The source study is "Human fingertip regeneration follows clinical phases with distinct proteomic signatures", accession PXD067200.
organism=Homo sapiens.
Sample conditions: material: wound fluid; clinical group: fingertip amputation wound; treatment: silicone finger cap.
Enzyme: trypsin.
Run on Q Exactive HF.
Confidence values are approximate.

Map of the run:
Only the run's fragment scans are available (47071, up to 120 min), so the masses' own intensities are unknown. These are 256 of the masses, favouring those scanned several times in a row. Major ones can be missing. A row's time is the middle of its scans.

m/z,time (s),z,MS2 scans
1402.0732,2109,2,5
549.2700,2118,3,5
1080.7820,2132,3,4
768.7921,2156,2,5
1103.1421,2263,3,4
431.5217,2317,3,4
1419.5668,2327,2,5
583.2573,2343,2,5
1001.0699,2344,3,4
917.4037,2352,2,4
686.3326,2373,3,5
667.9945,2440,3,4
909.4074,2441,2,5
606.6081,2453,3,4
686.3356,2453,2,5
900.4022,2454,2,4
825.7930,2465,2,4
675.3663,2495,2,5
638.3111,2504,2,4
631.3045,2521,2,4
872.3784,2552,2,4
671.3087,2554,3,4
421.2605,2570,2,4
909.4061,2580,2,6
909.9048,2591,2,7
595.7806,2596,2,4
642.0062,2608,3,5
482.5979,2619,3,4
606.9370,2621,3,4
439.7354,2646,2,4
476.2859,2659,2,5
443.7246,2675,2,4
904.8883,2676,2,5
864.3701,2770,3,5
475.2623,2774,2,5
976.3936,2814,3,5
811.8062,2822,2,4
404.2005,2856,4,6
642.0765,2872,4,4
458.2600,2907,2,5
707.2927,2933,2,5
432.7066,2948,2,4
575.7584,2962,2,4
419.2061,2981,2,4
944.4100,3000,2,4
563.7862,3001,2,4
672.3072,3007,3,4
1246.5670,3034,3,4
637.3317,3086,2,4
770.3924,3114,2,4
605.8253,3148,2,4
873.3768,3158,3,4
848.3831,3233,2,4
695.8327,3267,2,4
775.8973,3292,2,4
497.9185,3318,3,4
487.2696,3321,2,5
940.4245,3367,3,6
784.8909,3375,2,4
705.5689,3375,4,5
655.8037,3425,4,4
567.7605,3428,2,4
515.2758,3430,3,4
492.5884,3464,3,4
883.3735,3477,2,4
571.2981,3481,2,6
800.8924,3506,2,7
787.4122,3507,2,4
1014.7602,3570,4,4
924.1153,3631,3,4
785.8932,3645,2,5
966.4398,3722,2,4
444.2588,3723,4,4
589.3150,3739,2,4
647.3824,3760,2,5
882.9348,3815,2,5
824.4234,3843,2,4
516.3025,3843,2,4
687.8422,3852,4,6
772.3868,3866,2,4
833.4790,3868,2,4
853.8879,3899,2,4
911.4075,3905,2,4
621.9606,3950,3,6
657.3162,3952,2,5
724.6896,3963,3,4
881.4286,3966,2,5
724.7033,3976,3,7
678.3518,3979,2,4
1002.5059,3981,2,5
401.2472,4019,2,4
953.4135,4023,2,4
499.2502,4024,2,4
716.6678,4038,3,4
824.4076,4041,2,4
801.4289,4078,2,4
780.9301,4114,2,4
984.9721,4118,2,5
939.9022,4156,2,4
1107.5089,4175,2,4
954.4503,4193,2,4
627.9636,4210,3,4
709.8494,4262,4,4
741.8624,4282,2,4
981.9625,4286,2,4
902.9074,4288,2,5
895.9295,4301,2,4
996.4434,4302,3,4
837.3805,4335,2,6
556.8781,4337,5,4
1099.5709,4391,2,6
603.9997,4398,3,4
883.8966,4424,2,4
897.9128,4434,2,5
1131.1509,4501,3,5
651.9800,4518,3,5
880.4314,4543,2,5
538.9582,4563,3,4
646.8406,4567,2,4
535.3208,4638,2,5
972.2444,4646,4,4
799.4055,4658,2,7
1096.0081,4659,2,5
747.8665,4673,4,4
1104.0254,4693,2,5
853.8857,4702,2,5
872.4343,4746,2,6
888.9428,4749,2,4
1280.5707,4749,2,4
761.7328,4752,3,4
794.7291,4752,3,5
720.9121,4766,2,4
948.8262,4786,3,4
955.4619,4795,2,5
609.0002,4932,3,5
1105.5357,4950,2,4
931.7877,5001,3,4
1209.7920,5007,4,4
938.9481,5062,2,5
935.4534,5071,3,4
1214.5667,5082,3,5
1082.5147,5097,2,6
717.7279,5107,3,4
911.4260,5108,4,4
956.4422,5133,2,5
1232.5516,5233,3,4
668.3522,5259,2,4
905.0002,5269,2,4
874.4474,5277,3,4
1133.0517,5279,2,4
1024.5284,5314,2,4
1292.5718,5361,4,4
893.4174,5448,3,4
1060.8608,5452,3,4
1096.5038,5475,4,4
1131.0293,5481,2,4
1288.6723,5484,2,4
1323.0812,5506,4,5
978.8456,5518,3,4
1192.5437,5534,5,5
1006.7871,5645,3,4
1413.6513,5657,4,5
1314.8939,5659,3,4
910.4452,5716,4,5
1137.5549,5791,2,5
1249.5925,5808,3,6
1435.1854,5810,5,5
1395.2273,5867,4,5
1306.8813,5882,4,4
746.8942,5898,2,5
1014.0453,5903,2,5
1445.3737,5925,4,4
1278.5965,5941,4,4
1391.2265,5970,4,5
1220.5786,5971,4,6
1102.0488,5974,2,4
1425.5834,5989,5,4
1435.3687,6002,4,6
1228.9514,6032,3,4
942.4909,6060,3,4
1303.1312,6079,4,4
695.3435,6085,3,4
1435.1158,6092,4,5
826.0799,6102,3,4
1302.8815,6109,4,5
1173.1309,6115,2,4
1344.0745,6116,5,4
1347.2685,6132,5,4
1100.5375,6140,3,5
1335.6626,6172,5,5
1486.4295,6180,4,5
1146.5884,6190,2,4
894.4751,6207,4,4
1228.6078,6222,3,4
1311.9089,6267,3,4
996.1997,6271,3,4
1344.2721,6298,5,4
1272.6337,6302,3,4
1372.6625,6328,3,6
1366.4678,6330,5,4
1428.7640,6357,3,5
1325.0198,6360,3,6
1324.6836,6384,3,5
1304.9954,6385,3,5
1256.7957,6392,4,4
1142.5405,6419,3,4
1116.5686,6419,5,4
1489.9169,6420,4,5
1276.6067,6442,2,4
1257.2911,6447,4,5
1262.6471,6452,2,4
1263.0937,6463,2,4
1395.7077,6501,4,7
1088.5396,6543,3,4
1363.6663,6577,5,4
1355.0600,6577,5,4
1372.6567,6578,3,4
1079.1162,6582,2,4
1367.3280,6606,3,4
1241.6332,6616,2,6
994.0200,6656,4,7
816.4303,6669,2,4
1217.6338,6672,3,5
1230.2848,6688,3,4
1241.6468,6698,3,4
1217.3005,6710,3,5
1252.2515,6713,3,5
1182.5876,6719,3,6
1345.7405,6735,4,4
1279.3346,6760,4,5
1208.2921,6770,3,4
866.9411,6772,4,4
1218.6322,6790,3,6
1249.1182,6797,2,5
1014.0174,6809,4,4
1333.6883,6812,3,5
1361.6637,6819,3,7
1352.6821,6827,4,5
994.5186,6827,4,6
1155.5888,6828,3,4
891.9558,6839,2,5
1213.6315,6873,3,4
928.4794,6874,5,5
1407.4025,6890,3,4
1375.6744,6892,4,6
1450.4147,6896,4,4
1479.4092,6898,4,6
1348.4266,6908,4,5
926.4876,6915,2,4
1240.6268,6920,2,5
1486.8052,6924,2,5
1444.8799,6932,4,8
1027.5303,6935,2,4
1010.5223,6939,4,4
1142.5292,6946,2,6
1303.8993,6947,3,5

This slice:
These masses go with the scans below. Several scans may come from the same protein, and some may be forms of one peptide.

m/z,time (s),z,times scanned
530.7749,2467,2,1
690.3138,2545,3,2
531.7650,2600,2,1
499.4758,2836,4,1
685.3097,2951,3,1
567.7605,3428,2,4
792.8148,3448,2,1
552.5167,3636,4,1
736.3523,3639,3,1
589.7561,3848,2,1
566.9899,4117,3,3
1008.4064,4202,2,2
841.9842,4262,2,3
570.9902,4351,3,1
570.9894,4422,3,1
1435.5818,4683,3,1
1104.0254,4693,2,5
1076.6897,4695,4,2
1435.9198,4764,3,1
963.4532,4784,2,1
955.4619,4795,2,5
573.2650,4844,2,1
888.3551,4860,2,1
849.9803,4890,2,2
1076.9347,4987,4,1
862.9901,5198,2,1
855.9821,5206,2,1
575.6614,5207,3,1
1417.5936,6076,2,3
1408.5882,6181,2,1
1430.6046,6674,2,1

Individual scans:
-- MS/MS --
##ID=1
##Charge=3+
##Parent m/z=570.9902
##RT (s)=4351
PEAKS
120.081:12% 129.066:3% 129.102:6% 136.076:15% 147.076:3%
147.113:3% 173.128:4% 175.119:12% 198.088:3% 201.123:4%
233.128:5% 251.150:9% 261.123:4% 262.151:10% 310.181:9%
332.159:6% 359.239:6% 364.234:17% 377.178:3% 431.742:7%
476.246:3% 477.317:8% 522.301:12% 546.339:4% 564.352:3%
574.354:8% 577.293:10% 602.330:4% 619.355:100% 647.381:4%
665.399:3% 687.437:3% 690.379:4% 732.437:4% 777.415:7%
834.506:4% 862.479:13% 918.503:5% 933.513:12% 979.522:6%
Fragment matches:
y1+	175.119
y3+	359.239
y4+	522.301
y5+	619.355
y5++	310.181
y6+	732.437
y8+	918.503
b2+	251.150
b3+	364.234
b4+	477.317
b5+	564.352
b6+	665.399
b9+	979.522
y5-NH3+	602.330
b5-H2O+	546.339
b6-H2O+	647.381
IS-CO internal	173.128
IS internal	201.123
PY-CO internal	233.128
PY internal	261.123
PYA internal	332.159
immonium Y	136.076
First choice: IHLISTQS[Formyl]AIPYALR
Estimated confidence: 80%
Other candidates: none of these (prob. 20%)
Protein: Fibrinogen gamma chain (FGG, P02679), if the peptide is right

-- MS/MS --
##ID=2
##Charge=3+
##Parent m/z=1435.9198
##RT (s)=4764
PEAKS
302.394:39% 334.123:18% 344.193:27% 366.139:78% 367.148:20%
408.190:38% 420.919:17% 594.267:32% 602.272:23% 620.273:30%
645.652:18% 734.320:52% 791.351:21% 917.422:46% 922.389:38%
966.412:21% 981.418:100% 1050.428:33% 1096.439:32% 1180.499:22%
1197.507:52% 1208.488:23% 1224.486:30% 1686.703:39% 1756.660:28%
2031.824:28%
Fragment matches:
y3+	408.190
y4+	594.267
y8+	981.418
y9+	1096.439
y10+	1224.486
y17+	2031.824
b5+	620.273
b6+	734.320
b7+	791.351
b8+	922.389
b9+	1050.428
b10+	1197.507
b14+	1686.703
y3-CH4SO+	344.193
y8-CH4SO+	917.422
b5-H2O+	602.272
b10-NH3+	1180.499
WM[Oxidation] internal	334.123
First choice: FFTSHNGMQFSTWDNDNDKFEGNC[Carbamidomethyl]AEQDGSGWWM[Oxidation]NK selected as M+2
Estimated confidence: 55%
Other candidates: FFTSHNGMQFSTWDNDNDKFEGN[Deamidated]C[Carbamidomethyl]AEQDGSGWWM[Oxidation]NK selected as M+1 (prob. 20%); none of these (prob. 25%)
Deamidation and a 13C precursor both add about 1 Da.
Protein: Fibrinogen gamma chain (FGG, P02679), if the peptide is right

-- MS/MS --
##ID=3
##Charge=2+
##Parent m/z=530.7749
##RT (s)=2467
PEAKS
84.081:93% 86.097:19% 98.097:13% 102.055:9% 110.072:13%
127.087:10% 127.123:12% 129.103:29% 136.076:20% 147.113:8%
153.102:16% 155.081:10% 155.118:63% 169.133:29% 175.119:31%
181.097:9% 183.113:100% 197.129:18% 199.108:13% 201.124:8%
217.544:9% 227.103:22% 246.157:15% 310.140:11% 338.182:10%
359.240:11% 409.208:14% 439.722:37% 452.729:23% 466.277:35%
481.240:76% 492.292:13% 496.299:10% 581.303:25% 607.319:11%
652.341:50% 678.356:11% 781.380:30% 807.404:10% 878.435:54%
Fragment matches:
y1+	175.119
y2+	338.182
y3+	466.277
y4+	581.303
y5+	652.341
y6+	781.380
y7+	878.435
y7++	439.722
b2+	183.113
b4+	409.208
a1+	98.097
a2+	155.118
GP-CO internal	127.087
GP internal	155.081
PE-CO internal	199.108
PE internal	227.103
immonium K-NH3	84.081
immonium E	102.055
immonium Y	136.076
First choice: [Delta:H(2)C(2)]-VGPEADKYR
Estimated confidence: 35%
Other candidates: none of these (prob. 65%)
Protein: Fibrinogen gamma chain (FGG, P02679), if the peptide is right

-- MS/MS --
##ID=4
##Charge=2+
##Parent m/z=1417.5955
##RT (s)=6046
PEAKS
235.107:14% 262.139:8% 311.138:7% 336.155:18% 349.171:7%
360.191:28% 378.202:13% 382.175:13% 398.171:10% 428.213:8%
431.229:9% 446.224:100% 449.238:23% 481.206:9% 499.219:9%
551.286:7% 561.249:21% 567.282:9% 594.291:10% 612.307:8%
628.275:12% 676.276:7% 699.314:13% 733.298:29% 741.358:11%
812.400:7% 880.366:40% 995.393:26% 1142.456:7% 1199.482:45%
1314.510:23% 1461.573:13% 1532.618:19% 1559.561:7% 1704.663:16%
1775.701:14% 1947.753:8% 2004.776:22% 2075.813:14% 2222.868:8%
Fragment matches:
y2+	262.139
y3+	349.171
y4+	446.224
y5+	561.249
y6+	676.276
y7+	733.298
y8+	880.366
y9+	995.393
y10+	1142.456
y11+	1199.482
y12+	1314.510
y13+	1461.573
y14+	1532.618
y16+	1704.663
y17+	1775.701
y19+	1947.753
y20+	2004.776
y21+	2075.813
y22+	2222.868
b3+	378.202
b4+	449.238
b5+	612.307
y4-H2O+	428.213
b3-H2O+	360.191
b4-H2O+	431.229
b5-H2O+	594.291
b6-H2O+	741.358
b7-H2O+	812.400
YA internal	235.107
YF internal	311.138
TYA internal	336.155
AYF internal	382.175
YAY internal	398.171
TYAY internal	499.219
First choice: LTYAYFAGGDAGDAFDGFDFGDDPSDK
Estimated confidence: 99%
Protein: Fibrinogen gamma chain (FGG, P02679)

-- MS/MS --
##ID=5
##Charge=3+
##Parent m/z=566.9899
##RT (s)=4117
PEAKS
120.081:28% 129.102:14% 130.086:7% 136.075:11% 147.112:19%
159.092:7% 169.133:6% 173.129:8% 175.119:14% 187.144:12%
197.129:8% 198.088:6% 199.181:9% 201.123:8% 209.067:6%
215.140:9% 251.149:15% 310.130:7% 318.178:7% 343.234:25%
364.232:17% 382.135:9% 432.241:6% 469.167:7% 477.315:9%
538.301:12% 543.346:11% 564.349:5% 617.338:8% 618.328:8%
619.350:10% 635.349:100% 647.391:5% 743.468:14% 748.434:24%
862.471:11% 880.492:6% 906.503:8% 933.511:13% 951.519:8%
Fragment matches:
y1+	175.119
y5+	635.349
y5++	318.178
y6+	748.434
y8+	906.503
b2+	251.149
b3+	364.232
b4+	477.315
b5+	564.349
b8+	880.492
b9+	951.519
y5-NH3+	618.328
b6-H2O+	647.391
b8-H2O+	862.471
b9-H2O+	933.511
IS-CO internal	173.129
IS internal	201.123
immonium Y	136.075
First choice: IHLISTQSAIP[Oxidation]YALR
Estimated confidence: 50%
Other candidates: none of these (prob. 50%)
Protein: Fibrinogen gamma chain (FGG, P02679), if the peptide is right

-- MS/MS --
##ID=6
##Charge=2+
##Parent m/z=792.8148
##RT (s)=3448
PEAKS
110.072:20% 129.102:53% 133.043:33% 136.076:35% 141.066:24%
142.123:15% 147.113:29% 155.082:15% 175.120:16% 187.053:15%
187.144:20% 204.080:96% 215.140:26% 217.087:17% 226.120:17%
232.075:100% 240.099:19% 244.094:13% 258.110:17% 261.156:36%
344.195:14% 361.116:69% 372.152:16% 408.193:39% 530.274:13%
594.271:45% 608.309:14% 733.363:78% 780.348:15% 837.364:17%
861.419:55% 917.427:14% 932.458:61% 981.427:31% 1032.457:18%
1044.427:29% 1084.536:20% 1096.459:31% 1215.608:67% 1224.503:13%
Fragment matches:
y1+	147.113
y2+	261.156
y3+	408.193
y4+	594.271
y5+	780.348
y6+	837.364
y8+	981.427
y9+	1096.459
y10+	1224.503
b2+	232.075
b3+	361.116
y1-H2O+	129.102
y3-CH4SO+	344.195
y4-CH4SO+	530.274
y8-CH4SO+	917.427
y9-CH4SO+	1032.457
a1+	133.043
a2+	204.080
EQ-H2O internal	240.099
QD internal	244.094
EQ internal	258.110
First choice: C[Carbamidomethyl]AEQDGSGWWM[Oxidation]NK
Estimated confidence: 98%
Protein: Fibrinogen gamma chain (FGG, P02679)

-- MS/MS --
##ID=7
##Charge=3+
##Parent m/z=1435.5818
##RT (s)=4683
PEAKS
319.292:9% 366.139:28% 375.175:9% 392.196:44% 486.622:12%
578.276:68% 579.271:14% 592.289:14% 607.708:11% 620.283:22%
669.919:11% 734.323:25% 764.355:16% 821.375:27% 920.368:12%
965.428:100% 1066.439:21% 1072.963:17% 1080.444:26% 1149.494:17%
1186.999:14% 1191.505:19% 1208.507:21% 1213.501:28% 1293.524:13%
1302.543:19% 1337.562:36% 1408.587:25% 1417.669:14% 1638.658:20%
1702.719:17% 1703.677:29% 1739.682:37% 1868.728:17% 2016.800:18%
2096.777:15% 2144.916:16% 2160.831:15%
Fragment matches:
y3+	392.196
y4+	578.276
y5+	764.355
y6+	821.375
y8+	965.428
y9+	1080.444
y10+	1208.507
y11+	1337.562
y12+	1408.587
y15+	1739.682
y16+	1868.728
y20++	1186.999
b5+	620.283
b6+	734.323
b9+	1066.439
b10+	1213.501
b18+	2160.831
y3-NH3+	375.175
y10-NH3+	1191.505
b8-H2O+	920.368
b22-H2O++	1302.543
a5+	592.289
First choice: FFTSHNGM[Oxidation]QFSTWDNDNDKFEGNC[Carbamidomethyl]AEQDGSGWWMNK selected as M+1
Estimated confidence: 95%
Protein: Fibrinogen gamma chain (FGG, P02679)

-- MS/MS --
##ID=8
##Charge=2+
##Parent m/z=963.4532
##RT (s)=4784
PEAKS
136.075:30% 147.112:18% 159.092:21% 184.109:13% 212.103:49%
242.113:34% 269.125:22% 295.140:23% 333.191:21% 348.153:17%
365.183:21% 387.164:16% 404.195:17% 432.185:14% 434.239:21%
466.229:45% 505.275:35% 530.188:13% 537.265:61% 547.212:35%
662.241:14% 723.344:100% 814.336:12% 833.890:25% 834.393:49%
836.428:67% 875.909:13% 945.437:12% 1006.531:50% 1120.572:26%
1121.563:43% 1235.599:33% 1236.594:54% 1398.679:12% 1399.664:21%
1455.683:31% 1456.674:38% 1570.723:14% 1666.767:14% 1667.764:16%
Fragment matches:
y1+	147.112
y2+	365.183
y3+	466.229
y4+	537.265
y5+	723.344
y6+	836.428
y8+	1006.531
y9+	1120.572
y10+	1235.599
y11+	1398.679
y12+	1455.683
y14+	1666.767
y14++	833.890
y2-NH3+	348.153
y15-NH3++	875.909
b3-H2O+	242.113
PN-CO internal	184.109
PN internal	212.103
PNG internal	269.125
PNGY internal	432.185
PNGYD internal	547.212
immonium Y	136.075
immonium W	159.092
y14++ isotope	834.393
y12+ isotope	1456.674
y14+ isotope	1667.764
First choice: ASTPNGYDNGIIWATW[Dioxidation]K
Estimated confidence: 85%
Other candidates: ASTPNGYDNGIIW[Dioxidation]ATWK (prob. 5%)
These differ only in where the modification sits.
Protein: Fibrinogen gamma chain (FGG, P02679)

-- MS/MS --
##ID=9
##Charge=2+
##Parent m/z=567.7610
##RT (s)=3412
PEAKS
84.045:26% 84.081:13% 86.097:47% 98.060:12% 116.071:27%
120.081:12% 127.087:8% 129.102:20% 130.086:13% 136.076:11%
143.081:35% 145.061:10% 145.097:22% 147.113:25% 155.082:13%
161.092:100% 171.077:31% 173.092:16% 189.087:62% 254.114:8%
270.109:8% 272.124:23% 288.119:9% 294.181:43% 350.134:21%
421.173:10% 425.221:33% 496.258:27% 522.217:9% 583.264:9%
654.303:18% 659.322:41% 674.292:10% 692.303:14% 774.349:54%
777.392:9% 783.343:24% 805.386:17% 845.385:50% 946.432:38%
Fragment matches:
y1+	147.113
y2+	294.181
y3+	425.221
y4+	496.258
y5+	659.322
y6+	774.349
y7+	845.385
y8+	946.432
b2+	189.087
y1-H2O+	129.102
y1-NH3+	130.086
b2-H2O+	171.077
b3-H2O+	272.124
a2+	161.092
TA-CO internal	145.097
TA-H2O internal	155.082
TA internal	173.092
TAD-H2O internal	270.109
TAD internal	288.119
ADY internal	350.134
ADYA internal	421.173
immonium K-NH3	84.081
immonium F	120.081
immonium Y	136.076
First choice: TSTADYAMFK
Estimated confidence: 99%
Protein: Fibrinogen gamma chain (FGG, P02679)

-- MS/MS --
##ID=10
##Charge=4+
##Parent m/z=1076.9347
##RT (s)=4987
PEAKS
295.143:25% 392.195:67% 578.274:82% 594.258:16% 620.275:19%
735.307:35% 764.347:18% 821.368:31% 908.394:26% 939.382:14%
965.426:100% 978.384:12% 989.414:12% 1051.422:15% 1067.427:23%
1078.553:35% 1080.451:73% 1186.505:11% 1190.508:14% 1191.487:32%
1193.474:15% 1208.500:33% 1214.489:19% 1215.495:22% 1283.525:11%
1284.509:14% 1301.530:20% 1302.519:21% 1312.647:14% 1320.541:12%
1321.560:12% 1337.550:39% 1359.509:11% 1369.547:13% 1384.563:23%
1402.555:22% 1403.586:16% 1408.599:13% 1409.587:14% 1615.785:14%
Fragment matches:
y3+	392.195
y4+	578.274
y5+	764.347
y6+	821.368
y7+	908.394
y8+	965.426
y9+	1080.451
y10+	1208.500
y11+	1337.550
y12+	1408.599
b2+	295.143
b5+	620.275
b6+	735.307
b8+	939.382
b9+	1067.427
b10+	1214.489
b11+	1301.530
b12+	1402.555
b21++	1283.525
y10-H2O+	1190.508
y10-NH3+	1191.487
y11-NH3+	1320.541
b11-NH3+	1284.509
b12-H2O+	1384.563
b10+ isotope	1215.495
First choice: FFTSHN[Deamidated]GM[Oxidation]QFSTWDNDNDKFEGNC[Carbamidomethyl]AEQDGSGWWMNK
Estimated confidence: 95%
Protein: Fibrinogen gamma chain (FGG, P02679)

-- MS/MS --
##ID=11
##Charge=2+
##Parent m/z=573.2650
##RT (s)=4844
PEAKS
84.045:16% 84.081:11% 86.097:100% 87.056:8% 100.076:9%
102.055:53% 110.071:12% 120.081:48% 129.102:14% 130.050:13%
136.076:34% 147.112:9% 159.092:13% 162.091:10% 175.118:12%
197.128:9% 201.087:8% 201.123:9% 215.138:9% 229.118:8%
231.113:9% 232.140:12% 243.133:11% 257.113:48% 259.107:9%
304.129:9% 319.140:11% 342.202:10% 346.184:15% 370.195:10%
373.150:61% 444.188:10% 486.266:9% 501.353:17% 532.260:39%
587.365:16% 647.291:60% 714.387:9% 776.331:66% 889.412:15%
Fragment matches:
y1+	175.118
y2+	232.140
y3+	346.184
y4+	532.260
y5+	647.291
y6+	776.331
y7+	889.412
b2+	257.113
b3+	370.195
a1+	100.076
a2+	229.118
a3+	342.202
EL-CO internal	215.138
EL internal	243.133
immonium E-H2O	84.045
immonium L/I	86.097
immonium N	87.056
immonium E	102.055
immonium W	159.092
First choice: [Formyl]-VELEDWNGR
Estimated confidence: 85%
Other candidates: none of these (prob. 15%)
Protein: Fibrinogen gamma chain (FGG, P02679)

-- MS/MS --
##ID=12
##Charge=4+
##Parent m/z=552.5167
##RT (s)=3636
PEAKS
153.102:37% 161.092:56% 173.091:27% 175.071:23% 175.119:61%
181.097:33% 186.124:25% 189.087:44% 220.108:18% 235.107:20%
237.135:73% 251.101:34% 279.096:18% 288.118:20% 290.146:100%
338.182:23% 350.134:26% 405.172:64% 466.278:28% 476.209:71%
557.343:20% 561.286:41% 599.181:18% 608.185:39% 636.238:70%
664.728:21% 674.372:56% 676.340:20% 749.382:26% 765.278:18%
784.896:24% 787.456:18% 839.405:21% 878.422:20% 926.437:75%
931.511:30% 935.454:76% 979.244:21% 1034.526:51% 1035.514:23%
Fragment matches:
y1+	175.119
y2+	338.182
y3+	466.278
y8+	935.454
y9+	1034.526
y12++	749.382
y13++	784.896
b2+	189.087
b17-H2O++	926.437
a2+	161.092
TAD internal	288.118
ADY internal	350.134
First choice: TSTADYAMFK[Carbamidomethyl]VGPEADKYR
Estimated confidence: 60%
Other candidates: TSTADYAM[Carbamidomethyl]FKVGPEADKYR (prob. 15%); none of these (prob. 25%)
These differ only in where the modification sits.
Protein: Fibrinogen gamma chain (FGG, P02679), if the peptide is right

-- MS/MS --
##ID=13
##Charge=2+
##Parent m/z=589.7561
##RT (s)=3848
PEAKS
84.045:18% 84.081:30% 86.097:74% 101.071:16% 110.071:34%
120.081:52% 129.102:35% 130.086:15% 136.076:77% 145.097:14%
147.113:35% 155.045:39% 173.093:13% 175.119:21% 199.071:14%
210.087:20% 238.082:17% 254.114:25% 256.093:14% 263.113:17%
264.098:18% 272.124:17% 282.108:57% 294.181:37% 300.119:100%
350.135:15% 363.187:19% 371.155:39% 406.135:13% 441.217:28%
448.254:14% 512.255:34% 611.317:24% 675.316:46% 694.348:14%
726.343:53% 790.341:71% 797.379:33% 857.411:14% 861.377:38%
Fragment matches:
y1+	147.113
y2+	294.181
y3+	441.217
y4+	512.255
y5+	675.316
y6+	790.341
y7+	861.377
y1-H2O+	129.102
y1-NH3+	130.086
y4-CH4SO+	448.254
y5-CH4SO+	611.317
y6-CH4SO+	726.343
y7-CH4SO+	797.379
b2-H2O+	199.071
b3-H2O+	300.119
b4-H2O+	371.155
TA-CO internal	145.097
TA internal	173.093
ADY internal	350.135
immonium K-NH3	84.081
immonium F	120.081
immonium Y	136.076
First choice: [Formyl]-TSTADYAM[Oxidation]FK
Estimated confidence: 85%
Other candidates: none of these (prob. 15%)
Protein: Fibrinogen gamma chain (FGG, P02679)

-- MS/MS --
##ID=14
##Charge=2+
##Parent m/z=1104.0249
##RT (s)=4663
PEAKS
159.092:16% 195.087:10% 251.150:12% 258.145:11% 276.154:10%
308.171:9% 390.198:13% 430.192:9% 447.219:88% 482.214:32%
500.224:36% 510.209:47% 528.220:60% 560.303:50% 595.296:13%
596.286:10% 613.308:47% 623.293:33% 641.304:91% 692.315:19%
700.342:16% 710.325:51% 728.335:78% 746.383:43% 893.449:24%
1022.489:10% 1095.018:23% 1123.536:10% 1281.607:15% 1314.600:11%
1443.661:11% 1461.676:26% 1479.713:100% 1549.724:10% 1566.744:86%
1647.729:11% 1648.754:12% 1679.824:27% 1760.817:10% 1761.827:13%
Fragment matches:
y2+	276.154
y3+	390.198
y4+	447.219
y5+	560.303
y6+	746.383
y7+	893.449
y8+	1022.489
y9+	1123.536
y11+	1281.607
y13+	1479.713
y14+	1566.744
y15+	1679.824
b5+	528.220
b6+	641.304
b7+	728.335
b13+	1314.600
b14+	1461.676
b15+	1647.729
b16+	1760.817
y2-H2O+	258.145
y4-NH3+	430.192
y14-NH3+	1549.724
b5-H2O+	510.209
b6-H2O+	623.293
b7-H2O+	710.325
b14-H2O+	1443.661
a5+	500.224
a6+	613.308
a7+	700.342
p-H2O++	1095.018
GH internal	195.087
HL internal	251.150
GHL internal	308.171
immonium W	159.092
b16+ isotope	1761.827
First choice: EGFGHLSPTGTTEFWLGNEK
Estimated confidence: 99%
Protein: Fibrinogen gamma chain (FGG, P02679)

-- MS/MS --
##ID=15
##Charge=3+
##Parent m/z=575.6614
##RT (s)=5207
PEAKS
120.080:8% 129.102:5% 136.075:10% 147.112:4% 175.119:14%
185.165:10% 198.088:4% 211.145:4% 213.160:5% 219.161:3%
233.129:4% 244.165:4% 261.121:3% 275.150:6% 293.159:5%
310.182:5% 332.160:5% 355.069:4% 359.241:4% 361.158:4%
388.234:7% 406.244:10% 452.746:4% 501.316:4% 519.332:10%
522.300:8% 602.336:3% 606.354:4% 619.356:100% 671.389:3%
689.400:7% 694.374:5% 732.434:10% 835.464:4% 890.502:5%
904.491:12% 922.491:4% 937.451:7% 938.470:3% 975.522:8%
Fragment matches:
y1+	175.119
y3+	359.241
y4+	522.300
y5+	619.356
y5++	310.182
y6+	732.434
y8+	890.502
b2+	293.159
b3+	406.244
b4+	519.332
b5+	606.354
b7+	835.464
b8+	922.491
b11++	602.336
b2-H2O+	275.150
b3-H2O+	388.234
b4-H2O+	501.316
b6-H2O+	689.400
b8-H2O+	904.491
b8-H2O++	452.746
b9-H2O+	975.522
IP internal	211.145
PY-CO internal	233.129
PY internal	261.121
PYA internal	332.160
immonium Y	136.075
First choice: [Acetyl]-IHLISTQSAIPYALR
Estimated confidence: 80%
Other candidates: none of these (prob. 20%)
Protein: Fibrinogen gamma chain (FGG, P02679), if the peptide is right

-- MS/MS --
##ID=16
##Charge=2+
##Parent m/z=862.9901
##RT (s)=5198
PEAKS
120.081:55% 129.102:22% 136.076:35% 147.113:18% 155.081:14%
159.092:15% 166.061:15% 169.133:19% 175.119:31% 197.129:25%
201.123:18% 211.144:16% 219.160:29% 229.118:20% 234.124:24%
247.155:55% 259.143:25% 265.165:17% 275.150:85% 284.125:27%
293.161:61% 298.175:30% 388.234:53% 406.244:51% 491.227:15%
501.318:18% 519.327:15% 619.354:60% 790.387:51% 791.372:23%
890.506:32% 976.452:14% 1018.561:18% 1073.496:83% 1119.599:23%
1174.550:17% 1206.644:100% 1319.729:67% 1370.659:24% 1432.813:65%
Fragment matches:
y1+	175.119
y5+	619.354
y8+	890.506
y9+	1018.561
y11+	1206.644
y12+	1319.729
y13+	1432.813
b2+	293.161
b3+	406.244
b4+	519.327
b2-H2O+	275.150
b3-H2O+	388.234
b4-H2O+	501.318
a2+	265.165
IS internal	201.123
IP internal	211.144
immonium Y	136.076
First choice: [Acetyl]-IHLISTQSAIPYALR
Estimated confidence: 45%
Other candidates: none of these (prob. 55%)
Protein: Fibrinogen gamma chain (FGG, P02679), if the peptide is right

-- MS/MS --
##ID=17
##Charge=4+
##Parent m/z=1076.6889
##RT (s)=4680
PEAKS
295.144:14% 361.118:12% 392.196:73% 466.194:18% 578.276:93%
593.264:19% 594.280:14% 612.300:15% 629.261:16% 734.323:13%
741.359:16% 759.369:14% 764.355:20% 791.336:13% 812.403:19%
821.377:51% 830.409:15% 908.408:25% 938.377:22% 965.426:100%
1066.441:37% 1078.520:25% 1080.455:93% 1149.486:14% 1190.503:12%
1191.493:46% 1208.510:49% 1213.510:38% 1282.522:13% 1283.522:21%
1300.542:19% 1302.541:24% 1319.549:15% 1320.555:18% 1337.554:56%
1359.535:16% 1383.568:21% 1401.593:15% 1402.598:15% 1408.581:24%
Relative to scan 10, the neutral mass is about 0.98 Da lighter. The peaks in common include that scan's y5+, y6+, y7+, y8+, y9+, y10+, y11+ and y12+. Shifted by that mass: scan 10's b6+ to 734.323, b9+ to 1066.441, b10+ to 1213.510, b11+ to 1300.542, b12+ to 1401.593.
Fragment matches:
y3+	392.196
y4+	578.276
y5+	764.355
y6+	821.377
y7+	908.408
y8+	965.426
y9+	1080.455
y10+	1208.510
y11+	1337.554
y12+	1408.581
b2+	295.144
b6+	734.323
b8+	938.377
b9+	1066.441
b10+	1213.510
b11+	1300.542
b12+	1401.593
y10-H2O+	1190.503
y10-NH3+	1191.493
y11-H2O+	1319.549
b11-H2O+	1282.522
b11-NH3+	1283.522
b12-H2O+	1383.568
b22-H2O++	1302.541
C[Carbamidomethyl]AE internal	361.118
y11-H2O+ isotope	1320.555
b12+ isotope	1402.598
First choice: FFTSHNGM[Oxidation]QFSTWDNDNDKFEGNC[Carbamidomethyl]AEQDGSGWWMNK
Estimated confidence: 99%
Protein: Fibrinogen gamma chain (FGG, P02679)

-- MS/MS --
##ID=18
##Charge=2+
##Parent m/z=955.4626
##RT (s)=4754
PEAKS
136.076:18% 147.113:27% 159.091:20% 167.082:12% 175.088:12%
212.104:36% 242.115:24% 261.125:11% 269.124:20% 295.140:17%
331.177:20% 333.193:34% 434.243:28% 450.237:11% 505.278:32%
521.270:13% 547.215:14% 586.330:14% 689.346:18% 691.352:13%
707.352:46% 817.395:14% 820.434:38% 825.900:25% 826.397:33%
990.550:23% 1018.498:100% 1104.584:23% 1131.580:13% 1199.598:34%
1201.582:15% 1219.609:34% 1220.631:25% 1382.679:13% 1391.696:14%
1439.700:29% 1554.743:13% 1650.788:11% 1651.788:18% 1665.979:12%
Against scan 8, this peptide measures about 15.98 Da lighter. The peaks in common include scan 8's y1+. Moved by the same mass: that scan's y5+ to 707.352, y6+ to 820.434, y8+ to 990.550, y9+ to 1104.584, y10+ to 1219.609.
Fragment matches:
y1+	147.113
y2+	333.193
y3+	434.243
y4+	505.278
y5+	707.352
y6+	820.434
y8+	990.550
y9+	1104.584
y10+	1219.609
y11+	1382.679
y12+	1439.700
y14+	1650.788
y14++	825.900
y5-H2O+	689.346
y14-NH3++	817.395
b3-H2O+	242.115
PN internal	212.104
PNG internal	269.124
PNGYD internal	547.215
immonium Y	136.076
immonium W	159.091
y14++ isotope	826.397
y14+ isotope	1651.788
First choice: ASTPNGYDNGIIW[Oxidation]ATWK
Estimated confidence: 65%
Other candidates: ASTPNGYDNGIIWATW[Oxidation]K (prob. 5%); none of these (prob. 30%)
These differ only in where the modification sits.
Protein: Fibrinogen gamma chain (FGG, P02679), if the peptide is right

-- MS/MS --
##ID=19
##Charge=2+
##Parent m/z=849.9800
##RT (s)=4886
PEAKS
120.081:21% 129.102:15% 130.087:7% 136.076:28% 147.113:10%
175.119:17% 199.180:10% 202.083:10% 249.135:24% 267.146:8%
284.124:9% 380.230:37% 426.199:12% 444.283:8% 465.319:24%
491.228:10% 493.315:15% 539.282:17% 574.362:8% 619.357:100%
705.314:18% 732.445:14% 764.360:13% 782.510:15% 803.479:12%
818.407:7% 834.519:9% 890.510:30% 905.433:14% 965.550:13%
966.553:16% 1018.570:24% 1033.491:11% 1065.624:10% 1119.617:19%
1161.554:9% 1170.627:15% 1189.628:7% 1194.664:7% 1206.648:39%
Fragment matches:
y1+	175.119
y5+	619.357
y6+	732.445
y7+	803.479
y8+	890.510
y9+	1018.570
y10+	1119.617
y11+	1206.648
b2+	267.146
b3+	380.230
b4+	493.315
y11-NH3+	1189.628
b2-H2O+	249.135
a4+	465.319
immonium Y	136.076
First choice: IH[Oxidation]LISTQSAIPYALR
Estimated confidence: 75%
Other candidates: none of these (prob. 25%)
Protein: Fibrinogen gamma chain (FGG, P02679), if the peptide is right

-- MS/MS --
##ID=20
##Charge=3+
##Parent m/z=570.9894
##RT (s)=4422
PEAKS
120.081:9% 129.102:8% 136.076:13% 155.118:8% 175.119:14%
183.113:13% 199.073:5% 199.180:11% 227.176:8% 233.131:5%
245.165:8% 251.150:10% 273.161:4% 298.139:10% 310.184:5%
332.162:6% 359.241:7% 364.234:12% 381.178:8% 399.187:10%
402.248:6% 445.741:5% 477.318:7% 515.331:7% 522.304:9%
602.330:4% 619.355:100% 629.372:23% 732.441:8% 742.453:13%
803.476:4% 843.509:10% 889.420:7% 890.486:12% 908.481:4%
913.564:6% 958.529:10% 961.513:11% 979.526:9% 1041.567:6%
Fragment matches:
y1+	175.119
y3+	359.241
y4+	522.304
y5+	619.355
y5++	310.184
y6+	732.441
y7+	803.476
y7++	402.248
b2+	251.150
b3+	364.234
b4+	477.318
b8+	908.481
b9+	979.526
y5-NH3+	602.330
b8-H2O++	445.741
b9-H2O+	961.513
LI-CO internal	199.180
LI internal	227.176
PYA internal	332.162
immonium Y	136.076
First choice: IHLIS[Formyl]TQSAIPYALR
Estimated confidence: 35%
Other candidates: IHLISTQS[Formyl]AIPYALR (prob. 35%); IHLIST[Formyl]QSAIPYALR (prob. 20%)
These differ only in where the modification sits.
Protein: Fibrinogen gamma chain (FGG, P02679)

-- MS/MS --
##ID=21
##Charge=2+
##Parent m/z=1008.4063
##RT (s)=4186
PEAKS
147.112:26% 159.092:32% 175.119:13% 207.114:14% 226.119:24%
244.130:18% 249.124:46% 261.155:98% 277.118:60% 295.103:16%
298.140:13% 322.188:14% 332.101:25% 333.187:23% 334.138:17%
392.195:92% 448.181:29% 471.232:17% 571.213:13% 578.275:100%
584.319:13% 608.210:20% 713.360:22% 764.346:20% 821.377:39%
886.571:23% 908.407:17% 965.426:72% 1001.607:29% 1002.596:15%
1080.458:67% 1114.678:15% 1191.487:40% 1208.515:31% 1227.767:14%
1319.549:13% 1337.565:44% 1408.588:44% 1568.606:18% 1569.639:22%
Relative to scan 17, the neutral mass is about 2287.93 Da lighter. Shared peaks include that scan's y5+, y6+, y7+, y8+, y9+, y10+, y11+ and y12+.
Fragment matches:
y1+	147.112
y2+	261.155
y3+	392.195
y4+	578.275
y5+	764.346
y6+	821.377
y7+	908.407
y8+	965.426
y9+	1080.458
y10+	1208.515
y11+	1337.565
y12+	1408.588
y13+	1568.606
b2+	277.118
b3+	334.138
b4+	448.181
b5+	608.210
y2-NH3+	244.130
y10-NH3+	1191.487
y11-H2O+	1319.549
a2+	249.124
GNC[Carbamidomethyl] internal	332.101
immonium W	159.092
First choice: FEGNC[Carbamidomethyl]AEQDGSGWWMNK
Estimated confidence: 99%
Protein: Fibrinogen gamma chain (FGG, P02679)

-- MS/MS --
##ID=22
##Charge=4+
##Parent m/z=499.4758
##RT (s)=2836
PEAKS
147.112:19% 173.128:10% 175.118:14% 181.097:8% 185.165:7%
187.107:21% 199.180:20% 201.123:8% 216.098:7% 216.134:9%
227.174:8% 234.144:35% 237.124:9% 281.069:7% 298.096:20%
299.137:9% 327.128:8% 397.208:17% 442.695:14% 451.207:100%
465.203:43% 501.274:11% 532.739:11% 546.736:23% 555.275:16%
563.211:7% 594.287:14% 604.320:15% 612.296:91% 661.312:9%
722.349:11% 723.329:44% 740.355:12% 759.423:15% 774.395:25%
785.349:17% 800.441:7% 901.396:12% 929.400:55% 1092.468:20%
Fragment matches:
y1+	147.112
y2+	234.144
y3+	397.208
y5+	555.275
y6+	612.296
y7+	740.355
b2+	298.096
b5+	563.211
b9+	929.400
b9++	465.203
b10+	1092.468
b10++	546.736
y2-H2O+	216.134
y6-H2O+	594.287
y7-H2O+	722.349
y7-NH3+	723.329
GGT internal	216.098
First choice: C[Carbamidomethyl]HAGHLN[Ammonia-loss]GVYYQGGTYSK
Estimated confidence: 70%
Other candidates: none of these (prob. 30%)
Protein: Fibrinogen gamma chain (FGG, P02679), if the peptide is right

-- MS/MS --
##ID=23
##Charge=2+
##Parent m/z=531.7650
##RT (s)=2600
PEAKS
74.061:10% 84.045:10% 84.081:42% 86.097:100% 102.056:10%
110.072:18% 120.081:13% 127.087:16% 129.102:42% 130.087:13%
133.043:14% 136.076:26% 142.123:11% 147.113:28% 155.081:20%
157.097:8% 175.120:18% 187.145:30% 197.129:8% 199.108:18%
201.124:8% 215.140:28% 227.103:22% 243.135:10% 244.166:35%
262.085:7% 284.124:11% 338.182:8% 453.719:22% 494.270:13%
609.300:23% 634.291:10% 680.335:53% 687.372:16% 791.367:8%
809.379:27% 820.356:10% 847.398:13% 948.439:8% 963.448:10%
Fragment matches:
y1+	175.120
y2+	338.182
y3+	494.270
y4+	609.300
y5+	680.335
y6+	809.379
y7++	453.719
y8+	963.448
b2+	157.097
y6-H2O+	791.367
a2+	129.102
GPE internal	284.124
immonium E-H2O	84.045
immonium E	102.056
immonium Y	136.076
First choice: VGPEADK[Formyl]YR
Estimated confidence: 90%
Protein: Fibrinogen gamma chain (FGG, P02679)

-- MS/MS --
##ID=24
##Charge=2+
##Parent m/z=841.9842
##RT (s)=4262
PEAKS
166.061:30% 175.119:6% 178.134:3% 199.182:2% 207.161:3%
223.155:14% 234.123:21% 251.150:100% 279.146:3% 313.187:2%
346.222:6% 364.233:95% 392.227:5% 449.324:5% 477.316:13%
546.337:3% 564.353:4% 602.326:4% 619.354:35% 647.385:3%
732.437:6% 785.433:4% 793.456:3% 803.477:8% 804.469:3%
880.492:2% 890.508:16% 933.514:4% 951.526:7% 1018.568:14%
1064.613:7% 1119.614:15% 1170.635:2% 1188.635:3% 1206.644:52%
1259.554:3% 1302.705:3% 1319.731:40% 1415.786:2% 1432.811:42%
Fragment matches:
y1+	175.119
y5+	619.354
y6+	732.437
y7+	803.477
y8+	890.508
y9+	1018.568
y10+	1119.614
y11+	1206.644
y12+	1319.731
y13+	1432.811
y14++	785.433
b2+	251.150
b3+	364.233
b4+	477.316
b5+	564.353
b7+	793.456
b8+	880.492
b9+	951.526
b10+	1064.613
y5-NH3+	602.326
y11-H2O+	1188.635
y12-NH3+	1302.705
y13-NH3+	1415.786
b3-H2O+	346.222
b5-H2O+	546.337
b6-H2O+	647.385
b9-H2O+	933.514
a2+	223.155
a4+	449.324
First choice: IHLISTQSAIPYALR
Estimated confidence: 99%
Protein: Fibrinogen gamma chain (FGG, P02679)

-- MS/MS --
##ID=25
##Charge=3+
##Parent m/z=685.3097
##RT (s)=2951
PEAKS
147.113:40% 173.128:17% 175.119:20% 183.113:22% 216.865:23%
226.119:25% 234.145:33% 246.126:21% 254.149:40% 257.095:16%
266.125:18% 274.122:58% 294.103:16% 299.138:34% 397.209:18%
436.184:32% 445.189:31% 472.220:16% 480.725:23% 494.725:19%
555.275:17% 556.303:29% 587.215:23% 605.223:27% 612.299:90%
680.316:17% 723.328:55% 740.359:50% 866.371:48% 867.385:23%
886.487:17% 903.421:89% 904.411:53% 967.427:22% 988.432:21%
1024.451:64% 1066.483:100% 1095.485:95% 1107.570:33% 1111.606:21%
Fragment matches:
y1+	147.113
y2+	234.145
y3+	397.209
y5+	555.275
y6+	612.299
y7+	740.359
y8+	903.421
y9+	1066.483
b5+	605.223
b8++	445.189
b9+	988.432
b9++	494.725
y7-NH3+	723.328
b5-H2O+	587.215
b8-H2O++	436.184
HAG internal	266.125
First choice: [Acetyl]-C[Carbamidomethyl]HAGHLNGVYYQGGTYSK
Estimated confidence: 80%
Other candidates: none of these (prob. 20%)
Protein: Fibrinogen gamma chain (FGG, P02679), if the peptide is right

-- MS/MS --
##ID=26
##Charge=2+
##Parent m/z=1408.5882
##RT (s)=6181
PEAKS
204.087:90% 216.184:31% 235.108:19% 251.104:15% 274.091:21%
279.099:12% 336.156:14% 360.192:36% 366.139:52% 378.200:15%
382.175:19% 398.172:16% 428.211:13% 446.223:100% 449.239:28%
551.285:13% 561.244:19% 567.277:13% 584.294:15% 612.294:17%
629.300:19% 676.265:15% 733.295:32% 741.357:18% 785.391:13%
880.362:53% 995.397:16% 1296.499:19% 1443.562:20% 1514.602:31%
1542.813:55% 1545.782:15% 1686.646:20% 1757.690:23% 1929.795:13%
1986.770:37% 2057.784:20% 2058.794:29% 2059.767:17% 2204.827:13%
Relative to scan 4, the neutral mass is about 18.01 Da lighter. Recurring here: scan 4's b4+, b5+, y4+, y5+, y6+, y7+, y8+ and y9+. Moved by the same mass: scan 4's y12+ to 1296.499, y13+ to 1443.562, y14+ to 1514.602, y16+ to 1686.646, y17+ to 1757.690.
Fragment matches:
y4+	446.223
y5+	561.244
y6+	676.265
y7+	733.295
y8+	880.362
y9+	995.397
y12+	1296.499
y13+	1443.562
y14+	1514.602
y16+	1686.646
y17+	1757.690
y20+	1986.770
y21+	2057.784
y22+	2204.827
b3+	378.200
b4+	449.239
b5+	612.294
y4-H2O+	428.211
b3-H2O+	360.192
b6-H2O+	741.357
YA internal	235.108
TYA internal	336.156
AYF internal	382.175
YAY internal	398.172
y21+ isotope	2058.794
First choice: LTYAYFAGGDAGDAFD[Dehydrated]GFDFGDDPSDK
Estimated confidence: 80%
Other candidates: LTYAYFAGGDAGDAFDGFD[Dehydrated]FGDDPSDK (prob. 5%); none of these (prob. 15%)
These differ only in where the modification sits.
Protein: Fibrinogen gamma chain (FGG, P02679)

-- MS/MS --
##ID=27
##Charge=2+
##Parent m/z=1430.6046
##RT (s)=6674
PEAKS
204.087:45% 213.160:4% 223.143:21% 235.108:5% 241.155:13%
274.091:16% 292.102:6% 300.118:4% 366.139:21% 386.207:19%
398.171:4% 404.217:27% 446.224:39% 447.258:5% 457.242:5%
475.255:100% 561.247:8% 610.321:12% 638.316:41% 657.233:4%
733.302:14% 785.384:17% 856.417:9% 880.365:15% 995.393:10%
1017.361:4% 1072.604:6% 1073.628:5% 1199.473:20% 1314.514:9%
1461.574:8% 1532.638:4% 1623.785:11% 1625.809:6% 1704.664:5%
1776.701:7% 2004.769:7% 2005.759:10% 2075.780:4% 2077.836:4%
Against scan 4, the neutral mass is about 26.02 Da heavier. Shared peaks include scan 4's y8+, y9+, y11+, y12+, y13+, y16+, y20+ and y21+. Shifted by that mass: scan 4's b3+ to 404.217, b4+ to 475.255, b5+ to 638.316.
Fragment matches:
y4+	446.224
y5+	561.247
y7+	733.302
y8+	880.365
y9+	995.393
y11+	1199.473
y12+	1314.514
y13+	1461.574
y16+	1704.664
y20+	2004.769
y21+	2075.780
b2+	241.155
b3+	404.217
b4+	475.255
b5+	638.316
b6+	785.384
b7+	856.417
b2-H2O+	223.143
b3-H2O+	386.207
b4-H2O+	457.242
a2+	213.160
a4+	447.258
a5+	610.321
YA internal	235.108
DPS internal	300.118
YAY internal	398.171
y20+ isotope	2005.759
First choice: [Delta:H(2)C(2)]-LTYAYFAGGDAGDAFDGFDFGDDPSDK
Estimated confidence: 90%
Protein: Fibrinogen gamma chain (FGG, P02679)

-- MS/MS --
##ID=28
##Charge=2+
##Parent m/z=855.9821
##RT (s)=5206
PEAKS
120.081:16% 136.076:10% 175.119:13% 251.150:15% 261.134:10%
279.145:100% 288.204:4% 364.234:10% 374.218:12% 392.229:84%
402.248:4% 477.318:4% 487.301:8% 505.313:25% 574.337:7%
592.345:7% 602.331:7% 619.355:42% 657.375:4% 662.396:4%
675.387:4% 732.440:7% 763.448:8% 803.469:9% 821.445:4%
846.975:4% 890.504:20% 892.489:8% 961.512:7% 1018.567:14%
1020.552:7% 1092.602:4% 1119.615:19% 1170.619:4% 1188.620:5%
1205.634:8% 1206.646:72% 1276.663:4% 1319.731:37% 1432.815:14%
Relative to scan 24, this peptide measures about 28.00 Da heavier. The peaks in common include that scan's y5+, y6+, y8+, y9+, y10+, y11+, y12+ and y13+. Shifted by that mass: that scan's b2+ to 279.145, b3+ to 392.229, b4+ to 505.313, b5+ to 592.345, b7+ to 821.445.
Fragment matches:
y1+	175.119
y2+	288.204
y5+	619.355
y6+	732.440
y8+	890.504
y9+	1018.567
y10+	1119.615
y11+	1206.646
y12+	1319.731
y13+	1432.815
b2+	279.145
b3+	392.229
b4+	505.313
b5+	592.345
b7+	821.445
b10+	1092.602
y5-NH3+	602.331
b2-H2O+	261.134
b3-H2O+	374.218
b4-H2O+	487.301
b5-H2O+	574.337
b6-H2O+	675.387
b9-H2O+	961.512
a2+	251.150
a3+	364.234
a4+	477.318
p-H2O++	846.975
immonium Y	136.076
First choice: [Formyl]-IHLISTQSAIPYALR
Estimated confidence: 85%
Other candidates: none of these (prob. 15%)
Protein: Fibrinogen gamma chain (FGG, P02679)

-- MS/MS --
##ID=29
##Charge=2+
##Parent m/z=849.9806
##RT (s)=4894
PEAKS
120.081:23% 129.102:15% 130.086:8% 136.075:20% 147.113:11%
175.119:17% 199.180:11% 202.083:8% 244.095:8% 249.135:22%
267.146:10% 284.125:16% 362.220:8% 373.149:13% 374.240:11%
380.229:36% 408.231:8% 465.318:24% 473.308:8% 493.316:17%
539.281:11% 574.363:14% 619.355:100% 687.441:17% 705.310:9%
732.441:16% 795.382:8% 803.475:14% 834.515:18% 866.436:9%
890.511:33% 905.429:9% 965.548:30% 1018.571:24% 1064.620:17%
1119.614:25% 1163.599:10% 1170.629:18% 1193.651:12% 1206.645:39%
Against scan 24, the neutral mass is about 15.99 Da heavier. The peaks in common include that scan's y1+, y5+, y6+, y7+, y8+, y9+, y10+ and y11+. Shifted by that mass: scan 24's b2+ to 267.146, b3+ to 380.229, b4+ to 493.316.
Fragment matches:
y1+	175.119
y5+	619.355
y6+	732.441
y7+	803.475
y8+	890.511
y9+	1018.571
y10+	1119.614
y11+	1206.645
b2+	267.146
b3+	380.229
b4+	493.316
b2-H2O+	249.135
b3-H2O+	362.220
a4+	465.318
immonium Y	136.075
First choice: IH[Oxidation]LISTQSAIPYALR
Estimated confidence: 70%
Other candidates: none of these (prob. 30%)
Protein: Fibrinogen gamma chain (FGG, P02679), if the peptide is right

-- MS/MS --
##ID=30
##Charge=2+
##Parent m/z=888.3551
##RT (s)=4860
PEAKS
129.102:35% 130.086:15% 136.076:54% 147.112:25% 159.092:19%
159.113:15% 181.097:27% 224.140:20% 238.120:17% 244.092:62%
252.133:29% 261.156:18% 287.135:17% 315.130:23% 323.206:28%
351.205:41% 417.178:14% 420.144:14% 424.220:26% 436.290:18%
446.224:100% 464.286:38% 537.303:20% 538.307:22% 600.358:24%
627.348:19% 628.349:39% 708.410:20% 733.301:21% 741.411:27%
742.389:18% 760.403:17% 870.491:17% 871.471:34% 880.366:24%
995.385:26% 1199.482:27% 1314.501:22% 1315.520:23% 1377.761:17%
Against scan 4, the neutral mass is about 1058.48 Da lighter. The peaks in common include that scan's y4+, y7+, y8+, y9+, y11+ and y12+.
Fragment matches:
y1+	147.112
y4+	446.224
y7+	733.301
y8+	880.366
y9+	995.385
y11+	1199.482
y12+	1314.501
b3+	244.092
b4+	315.130
y1-H2O+	129.102
y1-NH3+	130.086
a4+	287.135
First choice: AGDAFDGFDFGDDPSDK
Estimated confidence: 99%
Protein: Fibrinogen gamma chain (FGG, P02679)

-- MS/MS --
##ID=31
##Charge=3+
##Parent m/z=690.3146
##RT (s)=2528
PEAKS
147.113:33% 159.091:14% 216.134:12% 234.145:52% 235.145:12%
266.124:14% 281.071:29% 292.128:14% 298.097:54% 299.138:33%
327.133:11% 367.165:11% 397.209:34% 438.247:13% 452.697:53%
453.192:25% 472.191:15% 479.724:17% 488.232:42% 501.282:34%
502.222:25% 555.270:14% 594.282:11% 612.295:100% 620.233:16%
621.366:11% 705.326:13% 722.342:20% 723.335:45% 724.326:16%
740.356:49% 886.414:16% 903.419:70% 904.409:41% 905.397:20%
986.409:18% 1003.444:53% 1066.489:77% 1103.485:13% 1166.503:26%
Fragment matches:
y1+	147.113
y2+	234.145
y3+	397.209
y5+	555.270
y6+	612.295
y7+	740.356
y8+	903.419
y9+	1066.489
y16++	886.414
b2+	298.097
b5+	620.233
b6++	367.165
b8++	452.697
b9+	1003.444
b9++	502.222
b10+	1166.503
y2-H2O+	216.134
y6-H2O+	594.282
y7-H2O+	722.342
y7-NH3+	723.335
b9-NH3+	986.409
HAG internal	266.124
YQ internal	292.128
YY-CO internal	299.138
YY internal	327.133
First choice: C[Carbamidomethyl]HAGH[Carbamidomethyl]LNGVYYQGGTYSK
Estimated confidence: 70%
Other candidates: none of these (prob. 30%)
Protein: Fibrinogen gamma chain (FGG, P02679), if the peptide is right

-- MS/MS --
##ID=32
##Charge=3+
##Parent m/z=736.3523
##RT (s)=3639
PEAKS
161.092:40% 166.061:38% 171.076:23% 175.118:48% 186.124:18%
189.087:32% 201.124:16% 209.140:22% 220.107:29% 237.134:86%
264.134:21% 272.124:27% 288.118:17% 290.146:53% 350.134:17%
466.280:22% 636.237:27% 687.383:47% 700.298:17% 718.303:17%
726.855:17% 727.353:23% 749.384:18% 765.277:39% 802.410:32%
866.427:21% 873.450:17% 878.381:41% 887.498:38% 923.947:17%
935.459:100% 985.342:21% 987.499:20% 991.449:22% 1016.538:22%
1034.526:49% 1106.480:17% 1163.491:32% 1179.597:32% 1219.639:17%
Fragment matches:
y1+	175.118
y3+	466.280
y8+	935.459
y9+	1034.526
y10+	1219.639
y12++	749.384
y14++	866.427
y15++	923.947
b2+	189.087
b2-H2O+	171.076
b3-H2O+	272.124
a2+	161.092
TAD internal	288.118
ADY internal	350.134
First choice: TSTADYAMFK[Carbamidomethyl]VGPEADKYR
Estimated confidence: 85%
Other candidates: none of these (prob. 15%)
Protein: Fibrinogen gamma chain (FGG, P02679)

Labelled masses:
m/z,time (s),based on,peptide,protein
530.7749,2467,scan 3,[Delta:H(2)C(2)]-VGPEADKYR (only a guess),"FGG, if the peptide is right"
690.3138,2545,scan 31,C[Carbamidomethyl]HAGH[Carbamidomethyl]LNGVYYQGGTYSK (uncertain),"FGG, if the peptide is right"
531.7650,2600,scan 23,VGPEADK[Formyl]YR,FGG
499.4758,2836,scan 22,C[Carbamidomethyl]HAGHLN[Ammonia-loss]GVYYQGGTYSK (uncertain),"FGG, if the peptide is right"
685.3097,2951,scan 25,[Acetyl]-C[Carbamidomethyl]HAGHLNGVYYQGGTYSK (uncertain),"FGG, if the peptide is right"
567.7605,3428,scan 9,TSTADYAMFK,FGG
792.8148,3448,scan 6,C[Carbamidomethyl]AEQDGSGWWM[Oxidation]NK,FGG
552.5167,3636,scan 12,TSTADYAMFK[Carbamidomethyl]VGPEADKYR (uncertain),"FGG, if the peptide is right"
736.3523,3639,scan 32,TSTADYAMFK[Carbamidomethyl]VGPEADKYR,FGG
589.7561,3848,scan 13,[Formyl]-TSTADYAM[Oxidation]FK,FGG
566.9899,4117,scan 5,IHLISTQSAIP[Oxidation]YALR (uncertain),"FGG, if the peptide is right"
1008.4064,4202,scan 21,FEGNC[Carbamidomethyl]AEQDGSGWWMNK,FGG
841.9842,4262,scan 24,IHLISTQSAIPYALR,FGG
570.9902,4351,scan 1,IHLISTQS[Formyl]AIPYALR (uncertain),"FGG, if the peptide is right"
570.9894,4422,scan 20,IHLIS[Formyl]TQSAIPYALR (site uncertain),FGG
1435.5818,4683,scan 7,FFTSHNGM[Oxidation]QFSTWDNDNDKFEGNC[Carbamidomethyl]AEQDGSGWWMNK selected as M+1,FGG
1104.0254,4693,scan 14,EGFGHLSPTGTTEFWLGNEK,FGG
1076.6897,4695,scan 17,FFTSHNGM[Oxidation]QFSTWDNDNDKFEGNC[Carbamidomethyl]AEQDGSGWWMNK,FGG
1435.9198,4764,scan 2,FFTSHNGMQFSTWDNDNDKFEGNC[Carbamidomethyl]AEQDGSGWWM[Oxidation]NK selected as M+2 (uncertain),"FGG, if the peptide is right"
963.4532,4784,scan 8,ASTPNGYDNGIIWATW[Dioxidation]K (site uncertain),FGG
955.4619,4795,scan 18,ASTPNGYDNGIIW[Oxidation]ATWK (uncertain),"FGG, if the peptide is right"
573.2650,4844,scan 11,[Formyl]-VELEDWNGR,FGG
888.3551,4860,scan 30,AGDAFDGFDFGDDPSDK,FGG
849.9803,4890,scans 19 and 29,IH[Oxidation]LISTQSAIPYALR (uncertain),"FGG, if the peptide is right"
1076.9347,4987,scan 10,FFTSHN[Deamidated]GM[Oxidation]QFSTWDNDNDKFEGNC[Carbamidomethyl]AEQDGSGWWMNK,FGG
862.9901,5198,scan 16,[Acetyl]-IHLISTQSAIPYALR (only a guess),"FGG, if the peptide is right"
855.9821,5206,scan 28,[Formyl]-IHLISTQSAIPYALR,FGG
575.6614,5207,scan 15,[Acetyl]-IHLISTQSAIPYALR (uncertain),"FGG, if the peptide is right"
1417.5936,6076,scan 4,LTYAYFAGGDAGDAFDGFDFGDDPSDK,FGG
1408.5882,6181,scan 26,LTYAYFAGGDAGDAFD[Dehydrated]GFDFGDDPSDK (site uncertain),FGG
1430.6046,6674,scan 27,[Delta:H(2)C(2)]-LTYAYFAGGDAGDAFDGFDFGDDPSDK,FGG

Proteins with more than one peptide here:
- Scans 4, 6, 7, 8, 9, 10, 11, 13, 14, 17, 20, 21, 23, 24, 26, 27, 28, 30 and 32: 12 peptides of Fibrinogen gamma chain (FGG, P02679). These scans cover residues 239-364 and 383-399 of its 453 residues. Scans 1, 2, 3, 5, 12, 15, 16, 18, 19, 22, 25, 29 and 31 may belong here too.